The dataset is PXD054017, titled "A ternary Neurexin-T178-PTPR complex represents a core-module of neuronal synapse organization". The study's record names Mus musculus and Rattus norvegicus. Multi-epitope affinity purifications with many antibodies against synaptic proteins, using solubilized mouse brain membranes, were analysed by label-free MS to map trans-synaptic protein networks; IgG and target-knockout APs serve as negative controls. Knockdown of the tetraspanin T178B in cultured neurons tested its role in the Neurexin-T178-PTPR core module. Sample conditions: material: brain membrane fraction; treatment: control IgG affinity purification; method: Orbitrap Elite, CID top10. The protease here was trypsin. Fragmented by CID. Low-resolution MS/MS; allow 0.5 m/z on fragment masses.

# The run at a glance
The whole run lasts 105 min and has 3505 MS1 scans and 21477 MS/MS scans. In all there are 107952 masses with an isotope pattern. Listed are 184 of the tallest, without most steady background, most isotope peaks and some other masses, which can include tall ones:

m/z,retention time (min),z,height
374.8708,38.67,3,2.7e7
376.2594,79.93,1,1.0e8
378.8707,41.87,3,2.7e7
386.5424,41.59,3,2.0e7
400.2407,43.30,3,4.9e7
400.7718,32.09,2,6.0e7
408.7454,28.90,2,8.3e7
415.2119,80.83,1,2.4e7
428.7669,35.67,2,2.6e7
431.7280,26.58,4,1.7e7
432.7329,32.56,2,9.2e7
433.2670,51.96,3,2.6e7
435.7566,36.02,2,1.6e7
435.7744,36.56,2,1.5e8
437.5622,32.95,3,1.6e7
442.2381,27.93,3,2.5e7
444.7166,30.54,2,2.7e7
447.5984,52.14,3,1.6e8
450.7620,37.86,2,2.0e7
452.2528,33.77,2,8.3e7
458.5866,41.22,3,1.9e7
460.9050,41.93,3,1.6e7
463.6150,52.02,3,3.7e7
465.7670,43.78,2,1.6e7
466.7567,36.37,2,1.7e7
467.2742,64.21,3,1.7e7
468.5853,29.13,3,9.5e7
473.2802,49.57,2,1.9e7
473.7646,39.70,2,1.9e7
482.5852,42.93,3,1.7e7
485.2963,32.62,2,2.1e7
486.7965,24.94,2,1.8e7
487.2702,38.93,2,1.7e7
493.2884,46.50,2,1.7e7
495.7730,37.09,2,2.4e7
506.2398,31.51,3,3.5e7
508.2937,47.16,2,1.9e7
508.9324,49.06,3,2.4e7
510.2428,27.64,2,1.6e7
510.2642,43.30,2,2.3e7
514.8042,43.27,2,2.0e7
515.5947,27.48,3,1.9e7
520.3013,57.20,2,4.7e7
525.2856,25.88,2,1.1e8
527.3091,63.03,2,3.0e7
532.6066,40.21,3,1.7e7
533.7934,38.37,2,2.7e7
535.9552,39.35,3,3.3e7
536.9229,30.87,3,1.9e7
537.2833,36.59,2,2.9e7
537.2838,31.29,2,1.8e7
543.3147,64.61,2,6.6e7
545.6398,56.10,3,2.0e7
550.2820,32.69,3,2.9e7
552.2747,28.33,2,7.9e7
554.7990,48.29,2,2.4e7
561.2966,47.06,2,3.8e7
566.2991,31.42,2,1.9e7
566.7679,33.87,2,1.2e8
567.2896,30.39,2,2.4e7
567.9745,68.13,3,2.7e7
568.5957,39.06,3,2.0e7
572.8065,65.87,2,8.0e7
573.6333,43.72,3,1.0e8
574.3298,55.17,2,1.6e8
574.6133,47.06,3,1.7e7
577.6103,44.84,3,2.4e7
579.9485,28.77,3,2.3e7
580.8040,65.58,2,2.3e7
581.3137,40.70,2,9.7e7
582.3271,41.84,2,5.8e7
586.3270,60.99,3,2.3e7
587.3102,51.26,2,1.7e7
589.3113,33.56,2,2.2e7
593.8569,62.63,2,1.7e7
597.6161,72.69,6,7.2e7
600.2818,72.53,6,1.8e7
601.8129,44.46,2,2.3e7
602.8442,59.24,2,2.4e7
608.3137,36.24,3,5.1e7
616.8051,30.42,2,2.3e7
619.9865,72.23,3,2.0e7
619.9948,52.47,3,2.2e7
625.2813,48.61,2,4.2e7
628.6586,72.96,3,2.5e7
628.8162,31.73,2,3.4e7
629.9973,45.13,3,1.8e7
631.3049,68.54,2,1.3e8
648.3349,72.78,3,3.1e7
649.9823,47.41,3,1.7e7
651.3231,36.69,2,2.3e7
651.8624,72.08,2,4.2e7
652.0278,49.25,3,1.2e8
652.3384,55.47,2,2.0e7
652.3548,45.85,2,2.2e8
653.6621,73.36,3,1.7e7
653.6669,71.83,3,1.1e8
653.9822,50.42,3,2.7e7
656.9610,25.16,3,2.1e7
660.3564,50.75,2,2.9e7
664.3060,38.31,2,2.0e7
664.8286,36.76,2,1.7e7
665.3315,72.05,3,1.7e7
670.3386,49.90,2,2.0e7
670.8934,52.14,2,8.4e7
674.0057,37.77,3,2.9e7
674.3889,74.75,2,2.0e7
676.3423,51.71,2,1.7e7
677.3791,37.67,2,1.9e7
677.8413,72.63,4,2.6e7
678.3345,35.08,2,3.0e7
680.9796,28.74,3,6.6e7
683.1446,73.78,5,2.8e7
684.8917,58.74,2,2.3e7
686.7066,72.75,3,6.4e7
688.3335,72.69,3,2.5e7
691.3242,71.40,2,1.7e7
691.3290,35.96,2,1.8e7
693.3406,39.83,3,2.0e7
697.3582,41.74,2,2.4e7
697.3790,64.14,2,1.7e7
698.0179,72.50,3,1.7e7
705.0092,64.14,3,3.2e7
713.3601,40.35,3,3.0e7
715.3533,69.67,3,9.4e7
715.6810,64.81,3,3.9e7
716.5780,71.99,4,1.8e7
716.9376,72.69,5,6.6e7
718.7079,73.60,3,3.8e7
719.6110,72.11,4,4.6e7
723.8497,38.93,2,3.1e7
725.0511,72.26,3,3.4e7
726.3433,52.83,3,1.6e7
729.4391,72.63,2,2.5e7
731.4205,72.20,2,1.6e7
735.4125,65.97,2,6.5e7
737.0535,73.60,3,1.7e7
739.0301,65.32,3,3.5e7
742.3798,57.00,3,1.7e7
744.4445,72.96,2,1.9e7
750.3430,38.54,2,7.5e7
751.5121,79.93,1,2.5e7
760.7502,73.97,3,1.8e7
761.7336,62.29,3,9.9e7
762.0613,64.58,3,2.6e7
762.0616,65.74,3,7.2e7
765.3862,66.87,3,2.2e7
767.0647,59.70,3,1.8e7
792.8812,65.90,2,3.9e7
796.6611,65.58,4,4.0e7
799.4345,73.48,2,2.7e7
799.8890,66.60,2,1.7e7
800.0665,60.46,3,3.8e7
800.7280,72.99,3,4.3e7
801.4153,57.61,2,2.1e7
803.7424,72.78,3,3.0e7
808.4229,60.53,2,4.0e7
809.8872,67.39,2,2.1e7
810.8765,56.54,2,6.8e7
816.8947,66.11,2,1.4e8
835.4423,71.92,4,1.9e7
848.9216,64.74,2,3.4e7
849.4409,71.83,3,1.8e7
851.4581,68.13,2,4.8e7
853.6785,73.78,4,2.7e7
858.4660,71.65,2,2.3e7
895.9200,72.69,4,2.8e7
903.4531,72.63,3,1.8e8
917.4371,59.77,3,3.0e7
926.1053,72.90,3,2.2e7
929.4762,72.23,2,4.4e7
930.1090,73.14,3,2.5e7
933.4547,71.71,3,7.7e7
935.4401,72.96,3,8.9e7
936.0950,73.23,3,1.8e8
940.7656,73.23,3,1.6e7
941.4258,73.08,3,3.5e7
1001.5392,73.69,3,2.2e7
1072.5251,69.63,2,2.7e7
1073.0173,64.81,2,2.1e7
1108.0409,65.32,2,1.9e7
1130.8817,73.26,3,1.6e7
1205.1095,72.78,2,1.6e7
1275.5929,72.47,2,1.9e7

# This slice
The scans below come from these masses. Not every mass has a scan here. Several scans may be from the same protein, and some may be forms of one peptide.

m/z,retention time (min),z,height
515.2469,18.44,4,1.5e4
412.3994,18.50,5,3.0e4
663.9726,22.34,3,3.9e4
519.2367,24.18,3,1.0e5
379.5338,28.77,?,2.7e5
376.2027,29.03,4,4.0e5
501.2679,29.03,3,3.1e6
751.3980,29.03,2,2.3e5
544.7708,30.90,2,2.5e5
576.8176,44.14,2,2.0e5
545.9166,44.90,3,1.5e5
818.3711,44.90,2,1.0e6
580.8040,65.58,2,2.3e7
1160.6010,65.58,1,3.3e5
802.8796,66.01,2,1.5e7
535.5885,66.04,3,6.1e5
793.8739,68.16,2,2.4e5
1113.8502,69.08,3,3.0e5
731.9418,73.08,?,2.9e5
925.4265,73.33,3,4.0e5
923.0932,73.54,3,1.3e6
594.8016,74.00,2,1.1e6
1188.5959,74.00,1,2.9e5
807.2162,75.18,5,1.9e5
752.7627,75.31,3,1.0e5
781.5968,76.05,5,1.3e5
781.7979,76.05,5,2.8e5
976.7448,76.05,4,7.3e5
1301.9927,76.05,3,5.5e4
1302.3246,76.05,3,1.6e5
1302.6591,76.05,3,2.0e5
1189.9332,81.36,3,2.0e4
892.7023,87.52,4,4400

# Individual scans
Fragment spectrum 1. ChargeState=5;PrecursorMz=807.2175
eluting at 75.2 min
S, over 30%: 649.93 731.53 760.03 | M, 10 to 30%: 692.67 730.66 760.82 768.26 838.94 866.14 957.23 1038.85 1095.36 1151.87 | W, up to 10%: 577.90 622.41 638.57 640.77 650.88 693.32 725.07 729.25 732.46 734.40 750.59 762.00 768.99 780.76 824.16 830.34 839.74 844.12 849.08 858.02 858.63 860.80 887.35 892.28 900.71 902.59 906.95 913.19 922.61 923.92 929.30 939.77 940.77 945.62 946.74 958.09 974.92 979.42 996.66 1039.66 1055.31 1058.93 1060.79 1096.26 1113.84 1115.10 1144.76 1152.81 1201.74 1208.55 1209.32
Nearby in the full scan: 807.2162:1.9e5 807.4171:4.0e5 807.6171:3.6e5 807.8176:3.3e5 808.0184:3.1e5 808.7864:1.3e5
Ion assignments: y12(2+) 760.03, y10(2+) 649.93, y11(2+) 731.53, b19(3+) 730.66, b18(2+) 1038.85, b19(2+) 1095.36, b20(2+) 1151.87, b22(3+) 838.94, b17(2+) or y7 957.23, y14(2+) 866.14, b20(3+) or b7-H2O 768.26, b23(3+) 858.02, b17(3+) 638.57, b21(2+) 1208.55
Proposed peptide: KDPYGKPVDIWAC(cam)GVILYILLVGYPPFWDEDQHK
Match confidence: 90%
Other candidates: none found
From: Calcium/calmodulin-dependent protein kinase type II subunit gamma (Camk2g, Q923T9, Mus musculus)

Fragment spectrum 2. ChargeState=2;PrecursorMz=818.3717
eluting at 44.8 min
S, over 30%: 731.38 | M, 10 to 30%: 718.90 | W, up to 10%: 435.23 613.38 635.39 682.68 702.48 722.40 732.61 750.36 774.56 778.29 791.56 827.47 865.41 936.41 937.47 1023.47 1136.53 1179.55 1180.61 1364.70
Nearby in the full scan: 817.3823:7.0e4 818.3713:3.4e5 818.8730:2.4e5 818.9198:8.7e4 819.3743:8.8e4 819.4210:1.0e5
Ion assignments: y13(2+) 731.38, y9 1023.47, y8 936.41, y8 isotope 937.47, y5 635.39, y3 435.23, y6 750.36, b6 613.38
Proposed peptide: SSPPMLSADDAEYPR
Match confidence: 99%
Other candidates: none found
From: SRC kinase signaling inhibitor 1 (Srcin1, Q9QWI6, Mus musculus)

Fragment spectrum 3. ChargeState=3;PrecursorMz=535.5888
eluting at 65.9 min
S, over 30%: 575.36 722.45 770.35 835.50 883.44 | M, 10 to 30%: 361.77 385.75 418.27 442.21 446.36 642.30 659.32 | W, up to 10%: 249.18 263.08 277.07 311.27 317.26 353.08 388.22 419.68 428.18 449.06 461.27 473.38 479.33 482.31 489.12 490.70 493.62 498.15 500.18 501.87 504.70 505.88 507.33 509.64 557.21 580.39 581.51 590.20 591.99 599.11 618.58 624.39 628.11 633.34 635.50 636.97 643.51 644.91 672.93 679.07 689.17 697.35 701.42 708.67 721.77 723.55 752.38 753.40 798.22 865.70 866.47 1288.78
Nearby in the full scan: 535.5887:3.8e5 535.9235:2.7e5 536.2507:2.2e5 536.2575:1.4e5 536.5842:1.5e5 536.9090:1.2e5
Ion assignments: y6 722.45, b6 770.35, y5 575.36, b7 883.44, y7 835.50, y7(2+) 418.27, b5 642.30, y6(2+) 361.77, b6(2+) 385.75, b7(2+) 442.21, y4 446.36, b4 479.33, b6-H2O 752.38, y11(2+) 679.07, b9(2+) 580.39, b11(2+) 701.42, y6 isotope 723.55, y8(2+) 482.31, b4-H2O 461.27, b10(2+) 644.91, b2 249.18, y3 317.26
Proposed peptide: FTDDYQLFEELGK
Match confidence: 99%
Other candidates: none found
From: Calcium/calmodulin-dependent protein kinase type II subunit gamma (Camk2g, Q923T9, Mus musculus)

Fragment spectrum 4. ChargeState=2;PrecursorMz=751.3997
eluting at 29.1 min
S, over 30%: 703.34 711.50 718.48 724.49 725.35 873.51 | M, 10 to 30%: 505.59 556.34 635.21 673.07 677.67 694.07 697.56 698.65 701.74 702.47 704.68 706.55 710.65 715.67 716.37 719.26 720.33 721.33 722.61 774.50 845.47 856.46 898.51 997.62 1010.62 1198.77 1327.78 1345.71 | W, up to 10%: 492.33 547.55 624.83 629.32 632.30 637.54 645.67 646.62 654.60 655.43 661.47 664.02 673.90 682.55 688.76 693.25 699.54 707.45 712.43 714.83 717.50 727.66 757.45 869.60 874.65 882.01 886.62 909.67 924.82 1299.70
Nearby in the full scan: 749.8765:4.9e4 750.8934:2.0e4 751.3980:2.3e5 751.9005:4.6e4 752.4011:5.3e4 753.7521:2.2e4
Ion assignments: b8 873.51, y12 1345.71, y8 898.51, b12 1327.78, b7 774.50, b8-NH3 856.46, b9 1010.62, y11 or b11 1198.77, y9 997.62, y10(2+) or b10(2+) 556.34, y4 492.33, b7-NH3 757.45, b6 661.47, a12 1299.70, y5 629.32, b8 isotope 874.65
Proposed peptide: RFSNVGLVHTSER
Match confidence: 99%
Other candidates: none found
From: SRC kinase signaling inhibitor 1 (Srcin1, Q9QWI6, Mus musculus)

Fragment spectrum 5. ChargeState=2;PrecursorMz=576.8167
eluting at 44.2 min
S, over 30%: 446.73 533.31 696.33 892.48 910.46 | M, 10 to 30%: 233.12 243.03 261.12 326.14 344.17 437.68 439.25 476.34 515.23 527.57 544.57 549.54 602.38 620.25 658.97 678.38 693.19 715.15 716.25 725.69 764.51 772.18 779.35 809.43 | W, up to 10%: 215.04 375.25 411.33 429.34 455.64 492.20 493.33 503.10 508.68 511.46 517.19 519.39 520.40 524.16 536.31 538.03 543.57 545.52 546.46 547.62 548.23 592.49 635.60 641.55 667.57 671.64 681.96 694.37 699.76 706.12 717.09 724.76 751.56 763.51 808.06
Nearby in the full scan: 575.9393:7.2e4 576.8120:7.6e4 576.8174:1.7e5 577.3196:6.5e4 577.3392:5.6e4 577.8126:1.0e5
Ion assignments: y6 696.33, y5 533.31, y8 910.46, y8-H2O 892.48, y8-H2O(2+) 446.73, b5-H2O 602.38, b4-H2O 439.25, y7 809.43, y5-H2O 515.23, b5 620.25, b2 243.03, b3-H2O 326.14, b3 344.17, y4 476.34, a2 215.04, y3 375.25, a4 429.34
Proposed peptide: LETLYGTSIR
Match confidence: 99%
Other candidates: none found
From: General receptor for phosphoinositides 1-associated scaffold protein (Tamalin, Q9JJA9, Mus musculus)

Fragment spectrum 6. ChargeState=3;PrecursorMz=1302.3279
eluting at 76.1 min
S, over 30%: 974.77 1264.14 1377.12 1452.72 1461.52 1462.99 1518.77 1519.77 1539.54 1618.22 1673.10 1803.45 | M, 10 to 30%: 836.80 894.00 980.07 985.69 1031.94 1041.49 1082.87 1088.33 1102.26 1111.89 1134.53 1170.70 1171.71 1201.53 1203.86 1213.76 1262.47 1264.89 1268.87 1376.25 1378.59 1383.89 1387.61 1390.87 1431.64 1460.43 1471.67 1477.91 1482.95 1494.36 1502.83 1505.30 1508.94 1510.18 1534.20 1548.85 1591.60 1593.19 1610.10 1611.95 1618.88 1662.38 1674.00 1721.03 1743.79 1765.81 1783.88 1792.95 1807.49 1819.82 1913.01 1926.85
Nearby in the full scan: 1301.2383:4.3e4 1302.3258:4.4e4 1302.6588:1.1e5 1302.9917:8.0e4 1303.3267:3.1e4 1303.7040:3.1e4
Ion assignments: y32(3+) 1264.14, y12 1518.77, y11 1461.52, y12 isotope 1519.77, b17(2+) 974.77, y24(2+) 1460.43, b9 985.69, y9 1201.53, b15(2+) 836.80
Proposed peptide: DPYGKPVDIWAC(cam)GVILYILLVGYPPFWDEDQHK as its M+1 isotope
Match confidence: 60%
Other candidates: none found
From: Calcium/calmodulin-dependent protein kinase type II subunit gamma (Camk2g, Q923T9, Mus musculus), if the peptide is right

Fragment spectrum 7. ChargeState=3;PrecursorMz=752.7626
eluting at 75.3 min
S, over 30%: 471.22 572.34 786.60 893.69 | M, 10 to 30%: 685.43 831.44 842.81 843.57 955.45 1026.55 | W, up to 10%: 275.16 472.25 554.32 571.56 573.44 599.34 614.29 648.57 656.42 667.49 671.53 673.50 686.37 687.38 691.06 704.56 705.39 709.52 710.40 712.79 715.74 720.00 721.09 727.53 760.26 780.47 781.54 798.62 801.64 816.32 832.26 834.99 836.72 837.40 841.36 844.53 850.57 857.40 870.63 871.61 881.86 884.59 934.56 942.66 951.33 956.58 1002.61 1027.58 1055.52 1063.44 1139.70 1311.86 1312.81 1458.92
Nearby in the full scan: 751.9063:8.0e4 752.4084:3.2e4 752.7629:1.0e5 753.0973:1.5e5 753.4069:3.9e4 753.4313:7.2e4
Ion assignments: y4 471.22, b16(2+) 893.69, y5 572.34, b14(2+) 786.60, y6 685.43, b8 955.45, b15(2+) 842.81, b9 1026.55, b8 isotope 956.58, y7 798.62, b13-H2O(2+) 721.09, y4 isotope 472.25, b10 1139.70, b16-H2O(2+) 884.59, b5 614.29, y5 isotope 573.44, y5-H2O 554.32, b6-NH3 710.40, b12(2+) 656.42, b12 1311.86, b12 isotope 1312.81, y6 isotope 686.37, y6-H2O 667.49, b9 isotope 1027.58, y9 1002.61, b6 727.53, y7-H2O 780.47, b13 1458.92, y2 275.16
Proposed peptide: LLQQMIDIAIDGFLLTPVQK
Match confidence: 85%
Other candidates: LLQQMIDIALDGFLLTPVQK, probability 15%
Mass alone cannot separate the I and L versions.
From: Rho guanine nucleotide exchange factor 9 (Arhgef9, Q3UTH8, Mus musculus) (or a close relative)

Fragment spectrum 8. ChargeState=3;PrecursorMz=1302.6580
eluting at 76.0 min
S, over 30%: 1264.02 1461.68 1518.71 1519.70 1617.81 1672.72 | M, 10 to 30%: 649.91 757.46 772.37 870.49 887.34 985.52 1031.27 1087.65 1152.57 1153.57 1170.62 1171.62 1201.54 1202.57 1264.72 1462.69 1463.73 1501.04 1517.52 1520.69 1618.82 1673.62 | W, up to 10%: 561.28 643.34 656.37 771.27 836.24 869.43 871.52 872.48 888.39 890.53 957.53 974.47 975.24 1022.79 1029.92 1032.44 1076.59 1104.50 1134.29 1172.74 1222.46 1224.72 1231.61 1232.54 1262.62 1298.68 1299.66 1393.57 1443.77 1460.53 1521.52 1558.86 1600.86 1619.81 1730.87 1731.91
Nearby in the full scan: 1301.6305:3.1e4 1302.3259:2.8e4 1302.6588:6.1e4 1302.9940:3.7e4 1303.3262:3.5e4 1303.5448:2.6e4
Ion assignments: y12 1518.71, y12 isotope 1519.70, y32(3+) 1264.02, y11 1461.68, y28(2+) 1672.72, y13 1617.81, y13 isotope 1618.82, b18(2+) 1031.27, y11 isotope 1462.69, b10 1171.62, b19(2+) 1087.65, y10(2+) 649.91, b9 985.52, b7 757.46, y9 1201.54, y14 1730.87, b11-H2O 1224.72, y31(3+) 1231.61, y6 771.27, y8 1104.50, b8 872.48, b17(2+) 974.47, y5 656.37, y10 1298.68, y14 isotope 1731.91, y24(2+) 1460.53, b10 isotope 1172.74, y10 isotope 1299.66, b22(2+) 1222.46, b5 561.28
Proposed peptide: DPYGKPVDIWAC(cam)GVILYILLVGYPPFWDEDQHK as its M+2 isotope
Match confidence: 98%
Other candidates: none found
From: Calcium/calmodulin-dependent protein kinase type II subunit gamma (Camk2g, Q923T9, Mus musculus)

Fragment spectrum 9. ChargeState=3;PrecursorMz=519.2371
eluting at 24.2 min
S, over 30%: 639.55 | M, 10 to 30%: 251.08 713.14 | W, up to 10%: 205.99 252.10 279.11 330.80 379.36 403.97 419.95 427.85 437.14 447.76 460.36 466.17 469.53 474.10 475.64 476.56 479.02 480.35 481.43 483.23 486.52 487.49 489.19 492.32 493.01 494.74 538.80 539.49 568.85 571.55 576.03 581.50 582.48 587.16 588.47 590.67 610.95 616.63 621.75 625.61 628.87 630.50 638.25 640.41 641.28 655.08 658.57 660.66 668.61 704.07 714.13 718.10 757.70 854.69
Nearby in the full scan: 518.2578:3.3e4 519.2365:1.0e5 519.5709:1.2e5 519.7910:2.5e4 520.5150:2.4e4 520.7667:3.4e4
Ion assignments: y13(2+) 639.55, y14(2+) 713.14, a2 251.08, y12(2+) 610.95, y11(2+) 582.48, y13-H2O(2+) 630.50, b2 279.11, y10(2+) 538.80
Proposed peptide: MFGGSGTSSRPSS(fo)NR
Match confidence: 40%
Other candidates: MFGGSGTSSRPS(fo)SNR, probability 35%; MFGGSGTS(fo)SRPSSNR, probability 5%
Positional isomers that this scan does not fully resolve.
From: Vimentin (Vim, P20152, Mus musculus), if the peptide is right

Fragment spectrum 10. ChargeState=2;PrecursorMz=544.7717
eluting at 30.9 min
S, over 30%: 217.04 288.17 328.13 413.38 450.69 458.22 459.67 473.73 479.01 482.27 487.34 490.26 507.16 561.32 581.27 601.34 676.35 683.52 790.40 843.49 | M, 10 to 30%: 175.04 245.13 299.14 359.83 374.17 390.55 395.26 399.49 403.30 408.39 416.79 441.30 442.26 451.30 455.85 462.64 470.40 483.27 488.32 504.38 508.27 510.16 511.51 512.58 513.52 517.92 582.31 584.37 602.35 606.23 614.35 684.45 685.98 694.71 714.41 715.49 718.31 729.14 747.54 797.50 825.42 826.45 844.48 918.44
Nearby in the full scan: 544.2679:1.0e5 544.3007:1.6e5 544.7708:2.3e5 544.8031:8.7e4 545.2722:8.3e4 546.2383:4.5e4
Ion assignments: y8(2+) 459.67, y7 790.40, b4 413.38, b6-H2O 581.27, y4 490.26, y2 288.17, y5 561.32, y6 676.35, y3 403.30, y8 918.44, y1 175.04, b4-H2O 395.26, b5-H2O 510.16, b3 299.14
Proposed peptide: GLQNS(fo)ASDLR
Match confidence: 90%
Other candidates: none found
From: SRC kinase signaling inhibitor 1 (Srcin1, Q9QWI6, Mus musculus)

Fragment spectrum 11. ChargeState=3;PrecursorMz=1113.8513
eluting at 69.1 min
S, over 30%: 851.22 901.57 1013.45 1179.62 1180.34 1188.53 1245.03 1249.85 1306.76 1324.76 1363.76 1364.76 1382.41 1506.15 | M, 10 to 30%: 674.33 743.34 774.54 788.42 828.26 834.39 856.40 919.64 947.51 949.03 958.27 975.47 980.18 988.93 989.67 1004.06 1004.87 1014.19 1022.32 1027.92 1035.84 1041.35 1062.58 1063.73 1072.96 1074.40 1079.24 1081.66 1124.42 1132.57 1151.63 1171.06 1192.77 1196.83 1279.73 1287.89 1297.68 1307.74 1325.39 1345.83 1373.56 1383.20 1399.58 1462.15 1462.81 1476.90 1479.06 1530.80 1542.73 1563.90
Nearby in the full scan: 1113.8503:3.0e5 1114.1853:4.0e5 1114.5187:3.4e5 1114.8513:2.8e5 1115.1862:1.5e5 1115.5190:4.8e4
Ion assignments: y15 1363.76, y27(2+) 1382.41, y29(2+) 1506.15, y15 isotope 1364.76, y14 1306.76, y25(2+) 1245.03, y18(2+) 851.22, y26(2+) 1324.76, y19(2+) 901.57, y24(2+) 1188.53, y13 1249.85, y15-H2O 1345.83, y20(2+) 958.27, y23(2+) 1124.42, y21(2+) 1022.32, y9 919.64, b17-H2O(2+) 980.18, y17 1563.90, y14 isotope 1307.74, y12 1192.77, b7-H2O 834.39, b6-H2O or y6 674.33, b10-H2O 1132.57, y16 1476.90, y28(2+) 1462.15, b20(2+) 1074.40, b17(2+) 988.93, y28(3+) 975.47, b11 1297.68
Proposed peptide: EAESC(cam)DC(cam)LQGFQLTHSLGGGT(fo)GSGMGTLLISK
Match confidence: 50%
Other candidates: EAESC(cam)DC(cam)LQGFQLTHSLGGGTGSGMGTLLIS(fo)K, probability 15%; EAESC(cam)DC(cam)LQGFQLTHSLGGGTGS(fo)GMGTLLISK, probability 10%; EAESC(cam)DC(cam)LQGFQLTHSLGGGTGSGMGT(fo)LLISK, probability 10%
Positional isomers that this scan does not fully resolve.
From: Tubulin beta-4B chain (Tubb4b, P68372, Mus musculus) (or a close relative)

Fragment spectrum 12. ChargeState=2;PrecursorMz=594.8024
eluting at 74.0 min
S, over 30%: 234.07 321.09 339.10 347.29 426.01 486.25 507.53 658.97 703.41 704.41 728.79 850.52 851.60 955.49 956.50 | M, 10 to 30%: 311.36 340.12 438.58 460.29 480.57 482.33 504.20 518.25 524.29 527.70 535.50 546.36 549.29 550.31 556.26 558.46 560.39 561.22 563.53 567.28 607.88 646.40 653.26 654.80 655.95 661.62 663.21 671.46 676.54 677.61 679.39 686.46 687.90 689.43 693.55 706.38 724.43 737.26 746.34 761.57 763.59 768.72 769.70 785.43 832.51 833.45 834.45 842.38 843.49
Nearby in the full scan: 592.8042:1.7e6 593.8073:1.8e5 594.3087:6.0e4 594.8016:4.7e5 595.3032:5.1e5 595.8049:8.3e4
Ion assignments: y7 850.52, y6 703.41, b2 339.10, b7 955.49, y2 234.07, y8(2+) 507.53, y7(2+) 426.01, y3 347.29, b2-H2O 321.09, b3 486.25, b6 842.38, y4 460.29, y7-H2O 832.51
Proposed peptide: (fo)-FYFENLLSK
Match confidence: 85%
Other candidates: none found
From: Calcium/calmodulin-dependent protein kinase type II subunit gamma (Camk2g, Q923T9, Mus musculus)

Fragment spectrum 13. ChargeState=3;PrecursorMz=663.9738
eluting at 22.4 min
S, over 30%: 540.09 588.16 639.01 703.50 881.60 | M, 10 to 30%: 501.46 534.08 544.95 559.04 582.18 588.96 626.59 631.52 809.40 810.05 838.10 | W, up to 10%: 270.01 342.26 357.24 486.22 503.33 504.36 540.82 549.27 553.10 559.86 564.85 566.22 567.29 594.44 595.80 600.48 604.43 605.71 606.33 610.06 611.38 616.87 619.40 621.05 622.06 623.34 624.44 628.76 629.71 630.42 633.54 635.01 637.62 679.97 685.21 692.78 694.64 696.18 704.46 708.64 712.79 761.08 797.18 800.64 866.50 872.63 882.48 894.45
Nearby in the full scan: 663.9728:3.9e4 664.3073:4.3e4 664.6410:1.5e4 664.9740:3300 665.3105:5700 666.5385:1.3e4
Ion assignments: y12(2+) or y18(3+) 588.16, y13(2+) 639.01, y18(2+) 881.60, y16(3+) 540.09, y14(2+) 703.50, y17(3+) 559.04, y17(2+) 838.10, y11(2+) 544.95, y10(2+) 501.46, y16(2+) 809.40, y6 631.52, y15(2+) 761.08, b7-H2O 696.18, y5 503.33, b6-H2O 567.29, y5 isotope 504.36
Proposed peptide: EVSGPN(deam)ETSSPGSEKPSGSR
Match confidence: 90%
Other candidates: none found
From: SRC kinase signaling inhibitor 1 (Srcin1, Q9QWI6, Mus musculus)

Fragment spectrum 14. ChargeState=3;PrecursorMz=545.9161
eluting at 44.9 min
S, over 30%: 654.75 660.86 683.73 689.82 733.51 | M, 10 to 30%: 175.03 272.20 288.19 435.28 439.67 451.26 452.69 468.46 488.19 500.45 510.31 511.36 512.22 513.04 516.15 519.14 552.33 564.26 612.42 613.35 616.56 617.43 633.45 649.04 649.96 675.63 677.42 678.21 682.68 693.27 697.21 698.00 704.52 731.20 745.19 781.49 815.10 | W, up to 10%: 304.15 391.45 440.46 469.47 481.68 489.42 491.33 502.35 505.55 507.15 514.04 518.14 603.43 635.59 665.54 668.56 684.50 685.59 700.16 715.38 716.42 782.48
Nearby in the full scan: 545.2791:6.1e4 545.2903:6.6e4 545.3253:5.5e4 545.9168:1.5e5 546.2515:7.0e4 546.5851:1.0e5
Ion assignments: y9(2+) 512.22, y4 564.26, b6 613.35, y3 435.28, b2 or y1 175.03, y2 or b3 272.20
Proposed peptide: SSPPMLSADDAEYPR
Match confidence: 99%
Other candidates: none found
From: SRC kinase signaling inhibitor 1 (Srcin1, Q9QWI6, Mus musculus)

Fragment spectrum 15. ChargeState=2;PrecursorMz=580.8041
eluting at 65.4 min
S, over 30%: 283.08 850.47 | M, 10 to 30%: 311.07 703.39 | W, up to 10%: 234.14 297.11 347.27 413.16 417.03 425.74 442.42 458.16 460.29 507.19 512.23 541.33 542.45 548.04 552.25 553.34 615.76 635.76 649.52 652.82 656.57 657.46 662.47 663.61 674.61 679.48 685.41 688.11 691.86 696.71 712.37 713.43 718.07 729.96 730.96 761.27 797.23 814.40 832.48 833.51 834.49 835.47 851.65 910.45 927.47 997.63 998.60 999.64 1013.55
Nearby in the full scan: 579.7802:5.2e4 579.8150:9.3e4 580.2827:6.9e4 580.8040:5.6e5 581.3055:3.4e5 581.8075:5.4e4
Against scan 12, the neutral mass is about 28.00 Da lighter. Recurring here: that scan's y2, y3, y6, y7, y7(2+) and y8(2+). Shifted by that mass: scan 12's b2 to 311.07, b3 to 458.16, b6 to 814.40, b7 to 927.47.
Ion assignments: y7 850.47, a2 283.08, y6 703.39, b2 311.07, y8 1013.55, y7(2+) 425.74, b3 458.16, y8(2+) 507.19, y2 234.14, b6-NH3 797.23, b7-NH3 910.45, y3 347.27, b6 814.40, b7 927.47, y7 isotope 851.65
Proposed peptide: FYFENLLSK
Match confidence: 99%
Other candidates: none found
From: Calcium/calmodulin-dependent protein kinase type II subunit gamma (Camk2g, Q923T9, Mus musculus)

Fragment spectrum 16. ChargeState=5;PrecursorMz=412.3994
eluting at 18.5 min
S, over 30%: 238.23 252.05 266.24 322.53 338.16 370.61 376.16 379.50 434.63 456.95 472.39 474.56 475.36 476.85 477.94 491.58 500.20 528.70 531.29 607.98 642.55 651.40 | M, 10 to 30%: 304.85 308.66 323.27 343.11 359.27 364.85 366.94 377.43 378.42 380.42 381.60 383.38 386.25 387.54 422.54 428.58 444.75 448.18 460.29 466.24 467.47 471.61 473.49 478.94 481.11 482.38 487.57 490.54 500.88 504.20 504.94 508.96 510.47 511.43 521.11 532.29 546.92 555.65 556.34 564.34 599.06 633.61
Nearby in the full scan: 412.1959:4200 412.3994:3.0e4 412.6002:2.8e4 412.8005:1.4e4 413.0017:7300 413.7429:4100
Ion assignments: y11(2+) 651.40, b4 531.29, b6(2+) 379.50, y10(2+) 607.98, b2 or b4(2+) 266.24, y2 338.16, b11(2+) 642.55, a2 238.23, y8(2+) 500.20, b4 isotope 532.29, y9(2+) 564.34
Proposed peptide: HQQHLLSSQSHQGDHYR
Match confidence: 99%
Other candidates: none found
From: Angiomotin (Amot, Q8VHG2, Mus musculus)

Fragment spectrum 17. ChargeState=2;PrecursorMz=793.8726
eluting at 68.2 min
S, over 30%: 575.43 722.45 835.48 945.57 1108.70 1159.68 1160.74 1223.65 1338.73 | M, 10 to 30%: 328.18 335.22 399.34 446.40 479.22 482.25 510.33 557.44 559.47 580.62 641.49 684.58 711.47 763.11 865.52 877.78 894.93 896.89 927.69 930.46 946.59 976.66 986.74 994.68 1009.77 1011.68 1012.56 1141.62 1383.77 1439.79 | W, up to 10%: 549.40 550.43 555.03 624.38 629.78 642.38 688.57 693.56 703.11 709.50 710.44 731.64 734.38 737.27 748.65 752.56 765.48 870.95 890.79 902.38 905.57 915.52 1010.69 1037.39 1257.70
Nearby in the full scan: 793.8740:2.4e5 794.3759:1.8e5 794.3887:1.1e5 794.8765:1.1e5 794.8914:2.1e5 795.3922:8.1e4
Ion assignments: nothing assigned
Proposed peptide: unidentified

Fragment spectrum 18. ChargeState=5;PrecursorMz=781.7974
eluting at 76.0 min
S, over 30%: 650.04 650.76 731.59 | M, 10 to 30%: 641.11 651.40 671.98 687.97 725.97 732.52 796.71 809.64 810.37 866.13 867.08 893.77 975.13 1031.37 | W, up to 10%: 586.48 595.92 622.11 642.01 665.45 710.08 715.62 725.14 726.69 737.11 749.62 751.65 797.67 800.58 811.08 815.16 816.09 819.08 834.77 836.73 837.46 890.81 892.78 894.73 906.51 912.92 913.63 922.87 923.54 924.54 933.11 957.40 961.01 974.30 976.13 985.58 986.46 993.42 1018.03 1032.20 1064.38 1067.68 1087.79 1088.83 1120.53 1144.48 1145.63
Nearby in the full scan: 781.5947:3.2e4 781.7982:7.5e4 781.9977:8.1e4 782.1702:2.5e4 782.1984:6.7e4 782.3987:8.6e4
Ion assignments: y10(2+) 650.04, y11(2+) 731.59, y13(2+) 809.64, y14(2+) 866.13, b18(2+) 1031.37, b10(2+) 586.48, b9 985.58, b9 isotope 986.46, y7 957.40
Proposed peptide: DPYGKPVDIWAC(cam)GVILYILLVGYPPFWDEDQHK as its M+1 isotope
Match confidence: 90%
Other candidates: none found
From: Calcium/calmodulin-dependent protein kinase type II subunit gamma (Camk2g, Q923T9, Mus musculus)

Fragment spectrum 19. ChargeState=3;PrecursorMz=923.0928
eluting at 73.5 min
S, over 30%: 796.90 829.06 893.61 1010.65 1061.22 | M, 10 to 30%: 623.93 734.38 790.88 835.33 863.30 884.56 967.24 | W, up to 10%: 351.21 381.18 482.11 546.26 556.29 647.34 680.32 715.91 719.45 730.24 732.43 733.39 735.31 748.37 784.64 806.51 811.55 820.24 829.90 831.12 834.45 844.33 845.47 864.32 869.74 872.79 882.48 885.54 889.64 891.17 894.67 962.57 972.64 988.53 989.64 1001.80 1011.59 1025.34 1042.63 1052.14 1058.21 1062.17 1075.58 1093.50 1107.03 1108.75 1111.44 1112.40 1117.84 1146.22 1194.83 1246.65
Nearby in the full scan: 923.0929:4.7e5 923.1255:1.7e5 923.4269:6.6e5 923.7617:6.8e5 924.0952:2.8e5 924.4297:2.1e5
Ion assignments: y15(2+) 829.06, y19(2+) 1061.22, y18(2+) 1010.65, y22(3+) 796.90, y16(2+) 893.61, y16-H2O(2+) 884.56, y7 863.30, y6 734.38, y22-H2O(3+) 790.88, y17(2+) 967.24, y11(2+) 623.93, b8 835.33, y13(2+) 715.91, y8(2+) 482.11, b10 or b21(2+) 1111.44, y22(2+) 1194.83, y8 962.57, y19-H2O(2+) 1052.14, y21(2+) 1146.22, y7-H2O 845.47, y12(2+) 680.32, b10-H2O 1093.50, y6 isotope 735.31, y11 1246.65, y9 1075.58, y4 546.26, y7 isotope 864.32, b6 647.34, b7 748.37
Proposed peptide: IC(triox)DPGLTSFEPEALGNLVEGMDFHK
Match confidence: 85%
Other candidates: none found
From: Calcium/calmodulin-dependent protein kinase type II subunit gamma (Camk2g, Q923T9, Mus musculus)

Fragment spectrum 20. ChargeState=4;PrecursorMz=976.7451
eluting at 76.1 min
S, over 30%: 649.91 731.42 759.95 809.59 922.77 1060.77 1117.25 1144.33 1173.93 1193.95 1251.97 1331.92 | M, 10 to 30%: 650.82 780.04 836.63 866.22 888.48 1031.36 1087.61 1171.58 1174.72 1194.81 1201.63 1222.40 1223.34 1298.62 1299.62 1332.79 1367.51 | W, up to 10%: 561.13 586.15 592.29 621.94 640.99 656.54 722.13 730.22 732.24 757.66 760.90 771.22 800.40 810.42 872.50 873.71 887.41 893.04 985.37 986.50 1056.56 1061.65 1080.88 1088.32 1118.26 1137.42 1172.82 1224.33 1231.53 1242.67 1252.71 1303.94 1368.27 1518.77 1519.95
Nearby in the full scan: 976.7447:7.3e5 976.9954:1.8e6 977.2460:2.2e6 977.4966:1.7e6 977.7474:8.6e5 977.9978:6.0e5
Relative to scan 1, the neutral mass is about 128.10 Da lighter. The peaks in common include that scan's y10(2+), y11(2+), y12(2+) and y14(2+). Shifted by that mass, divided by the ion's charge: scan 1's b19(2+) to 1031.36 (b18(2+) here), b20(2+) to 1087.61 (b19(2+) here), b21(2+) to 1144.33 (b20(2+) here).
Ion assignments: y10(2+) 649.91, y12(2+) 759.95, y22(2+) 1331.92, y19(2+) 1173.93, y13(2+) 809.59, y17(2+) 1060.77, y11(2+) 731.42, y21(2+) 1251.97, y18(2+) 1117.25, b21(2+) 1193.95, y15(2+) 922.77, b20(2+) 1144.33, y23(2+) 1367.51, y14(2+) 866.22, b22(2+) 1222.40, b15(2+) 836.63, b19(2+) 1087.61, y10 1298.62, b18(2+) 1031.36, b10 1171.58, y10 isotope 1299.62, y9 1201.63, y22(3+) 888.48, b14(2+) 780.04, b11(2+) 621.94, b9 985.37, b16(2+) 893.04, b5 561.13, y12 1518.77, b23(2+) 1303.94, b11 1242.67, y6 771.22, y12 isotope 1519.95, b9 isotope 986.50, b8 872.50, y31(3+) 1231.53
Proposed peptide: DPYGKPVDIWAC(cam)GVILYILLVGYPPFWDEDQHK
Match confidence: 99%
Other candidates: none found
From: Calcium/calmodulin-dependent protein kinase type II subunit gamma (Camk2g, Q923T9, Mus musculus)

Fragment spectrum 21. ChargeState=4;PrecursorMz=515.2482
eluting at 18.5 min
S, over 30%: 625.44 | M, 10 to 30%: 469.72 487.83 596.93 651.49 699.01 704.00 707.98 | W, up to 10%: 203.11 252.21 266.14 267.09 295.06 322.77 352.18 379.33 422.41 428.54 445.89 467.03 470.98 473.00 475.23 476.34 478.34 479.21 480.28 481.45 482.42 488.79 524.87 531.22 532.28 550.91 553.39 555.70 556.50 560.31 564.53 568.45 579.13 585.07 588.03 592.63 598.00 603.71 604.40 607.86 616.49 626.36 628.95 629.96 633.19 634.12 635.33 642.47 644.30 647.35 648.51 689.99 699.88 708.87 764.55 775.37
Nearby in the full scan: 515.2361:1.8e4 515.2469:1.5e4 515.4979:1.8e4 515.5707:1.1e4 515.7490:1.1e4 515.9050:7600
Same neutral mass as scan 16, in a different charge state and at about the same time. Shared peaks include that scan's b4, y10(2+) and y11(2+).
Ion assignments: y12(2+) 707.98, y11(2+) 651.49, y12-H2O(2+) 699.01, b4 531.22, y3 475.23, y5 647.35, y10(2+) 607.86, b2 266.14, y13(2+) 764.55, b4 isotope 532.28, y3 isotope 476.34, y5 isotope 648.51
Proposed peptide: HQQHLLSSQSHQGDHYR
Match confidence: 99%
Other candidates: none found
From: Angiomotin (Amot, Q8VHG2, Mus musculus)

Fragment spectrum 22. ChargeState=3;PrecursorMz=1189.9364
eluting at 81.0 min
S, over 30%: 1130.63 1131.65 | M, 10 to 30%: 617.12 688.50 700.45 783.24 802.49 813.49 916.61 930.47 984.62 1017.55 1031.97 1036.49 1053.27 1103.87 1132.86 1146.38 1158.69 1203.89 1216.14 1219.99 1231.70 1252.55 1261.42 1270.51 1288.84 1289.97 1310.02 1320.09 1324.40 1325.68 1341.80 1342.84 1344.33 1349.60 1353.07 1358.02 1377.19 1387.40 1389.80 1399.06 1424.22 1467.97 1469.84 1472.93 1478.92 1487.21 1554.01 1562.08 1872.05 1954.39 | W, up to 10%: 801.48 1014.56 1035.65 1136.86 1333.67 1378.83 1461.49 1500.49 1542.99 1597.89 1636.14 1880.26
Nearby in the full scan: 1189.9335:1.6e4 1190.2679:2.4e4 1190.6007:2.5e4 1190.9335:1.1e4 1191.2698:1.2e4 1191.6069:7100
Ion assignments: y10 1130.63, y10 isotope 1131.65, y24(2+) 1320.09, y6 700.45, b11 1158.69, y23(2+) 1270.51, b19(2+) 1031.97, y12 1288.84, y13-NH3 1342.84, y13-H2O 1341.80, b7 688.50, b23(2+) 1219.99, b14 1472.93, b9 930.47, y11 1231.70, y7 813.49, y18(2+) 984.62, b8 801.48
Proposed peptide: LADFGLAIEVEGEQQAWFGFAGTPGYLSPEVLR
Match confidence: 40%
Other candidates: LADFGLAIEVQ(deam)GEQQAWFGFAGTPGYLSPEVLR, probability 35%; LADFGLAIEVQGEQ(deam)QAWFGFAGTPGYLSPEVLR, probability 10%
From: Calcium/calmodulin-dependent protein kinase type II subunit alpha (Camk2a, P11798, Mus musculus), if the peptide is right

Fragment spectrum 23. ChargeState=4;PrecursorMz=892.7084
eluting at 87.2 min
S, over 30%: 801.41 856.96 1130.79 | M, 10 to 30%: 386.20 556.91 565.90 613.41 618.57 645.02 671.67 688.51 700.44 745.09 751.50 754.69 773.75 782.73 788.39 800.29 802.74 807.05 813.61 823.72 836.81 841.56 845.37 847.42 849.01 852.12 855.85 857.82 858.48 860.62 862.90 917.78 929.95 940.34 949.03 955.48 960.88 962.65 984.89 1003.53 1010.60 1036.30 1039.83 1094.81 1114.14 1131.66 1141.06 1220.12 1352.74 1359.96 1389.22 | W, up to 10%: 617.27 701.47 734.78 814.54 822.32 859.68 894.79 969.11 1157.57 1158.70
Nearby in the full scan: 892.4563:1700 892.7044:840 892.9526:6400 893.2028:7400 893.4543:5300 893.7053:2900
Ion assignments: y10 1130.79, b8 801.41, y10(2+) 565.90, y5 613.41, y7 813.61, y18(2+) 984.89, y6 700.44, y16(2+) 855.85, y10 isotope 1131.66, y12(2+) 645.02, y17(2+) 949.03, b7 688.51, y13 1359.96, y6 isotope 701.47, b6 617.27, y7 isotope 814.54, b11 1157.57
Proposed peptide: LADFGLAIEVQGEQQAWFGFAGTPGYLSPEVLR as its M+1 isotope
Match confidence: 65%
Other candidates: LADFGLAIEVEGEQQAWFGFAGTPGYLSPEVLR, probability 25%
Another sequence also explains some of the peaks.
From: Calcium/calmodulin-dependent protein kinase type II subunit gamma (Camk2g, Q923T9, Mus musculus), if the peptide is right

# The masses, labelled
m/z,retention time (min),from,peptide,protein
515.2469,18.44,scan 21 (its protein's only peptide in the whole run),HQQHLLSSQSHQGDHYR,Amot (rests on one peptide)
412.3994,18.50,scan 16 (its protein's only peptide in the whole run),HQQHLLSSQSHQGDHYR,Amot (rests on one peptide)
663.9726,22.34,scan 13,EVSGPN(deam)ETSSPGSEKPSGSR,Srcin1
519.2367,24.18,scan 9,MFGGSGTSSRPSS(fo)NR (only a guess),"Vim, if the peptide is right"
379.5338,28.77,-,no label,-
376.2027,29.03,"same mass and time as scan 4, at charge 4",RFSNVGLVHTSER,Srcin1
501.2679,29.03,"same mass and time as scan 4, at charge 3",RFSNVGLVHTSER,Srcin1
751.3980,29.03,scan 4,RFSNVGLVHTSER,Srcin1
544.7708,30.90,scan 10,GLQNS(fo)ASDLR,Srcin1
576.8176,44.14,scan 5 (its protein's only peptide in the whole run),LETLYGTSIR,Tamalin (rests on one peptide)
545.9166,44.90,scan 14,SSPPMLSADDAEYPR,Srcin1
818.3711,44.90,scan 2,SSPPMLSADDAEYPR,Srcin1
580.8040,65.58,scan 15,FYFENLLSK,Camk2g
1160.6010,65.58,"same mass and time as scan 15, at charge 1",FYFENLLSK,Camk2g
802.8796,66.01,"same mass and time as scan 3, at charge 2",FTDDYQLFEELGK,Camk2g
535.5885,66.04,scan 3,FTDDYQLFEELGK,Camk2g
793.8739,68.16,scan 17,no label,-
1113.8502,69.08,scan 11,EAESC(cam)DC(cam)LQGFQLTHSLGGGT(fo)GSGMGTLLISK (site uncertain),Tubb4b (or a close relative)
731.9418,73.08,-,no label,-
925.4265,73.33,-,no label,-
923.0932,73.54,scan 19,IC(triox)DPGLTSFEPEALGNLVEGMDFHK,Camk2g
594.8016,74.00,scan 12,(fo)-FYFENLLSK,Camk2g
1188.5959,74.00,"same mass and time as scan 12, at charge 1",(fo)-FYFENLLSK,Camk2g
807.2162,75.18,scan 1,KDPYGKPVDIWAC(cam)GVILYILLVGYPPFWDEDQHK,Camk2g
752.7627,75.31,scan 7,LLQQMIDIAIDGFLLTPVQK,Arhgef9 (or a close relative)
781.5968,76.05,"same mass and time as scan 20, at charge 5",DPYGKPVDIWAC(cam)GVILYILLVGYPPFWDEDQHK,Camk2g
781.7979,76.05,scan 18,DPYGKPVDIWAC(cam)GVILYILLVGYPPFWDEDQHK as its M+1 isotope,Camk2g
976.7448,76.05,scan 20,DPYGKPVDIWAC(cam)GVILYILLVGYPPFWDEDQHK,Camk2g
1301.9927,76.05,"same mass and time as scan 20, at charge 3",DPYGKPVDIWAC(cam)GVILYILLVGYPPFWDEDQHK,Camk2g
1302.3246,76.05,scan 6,DPYGKPVDIWAC(cam)GVILYILLVGYPPFWDEDQHK as its M+1 isotope (uncertain),"Camk2g, if the peptide is right"
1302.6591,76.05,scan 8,DPYGKPVDIWAC(cam)GVILYILLVGYPPFWDEDQHK as its M+2 isotope,Camk2g
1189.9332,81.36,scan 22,LADFGLAIEVEGEQQAWFGFAGTPGYLSPEVLR (only a guess),"Camk2a, if the peptide is right"
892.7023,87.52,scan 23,LADFGLAIEVQGEQQAWFGFAGTPGYLSPEVLR as its M+1 isotope (uncertain),"Camk2g, if the peptide is right"

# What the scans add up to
- Scans 1, 3, 8, 12, 15, 18, 19 and 20: 5 peptides of Calcium/calmodulin-dependent protein kinase type II subunit gamma (Camk2g, Q923T9, Mus musculus). These scans cover residues 10-22, 188-221 and 423-456 of its 529 residues. Scans 6 and 23 may belong here too.
- Scans 2, 4, 10, 13 and 14: 4 peptides of SRC kinase signaling inhibitor 1 (Srcin1, Q9QWI6, Mus musculus). These scans cover residues 46-60, 77-89, 723-732 and 1213-1232 of its 1250 residues.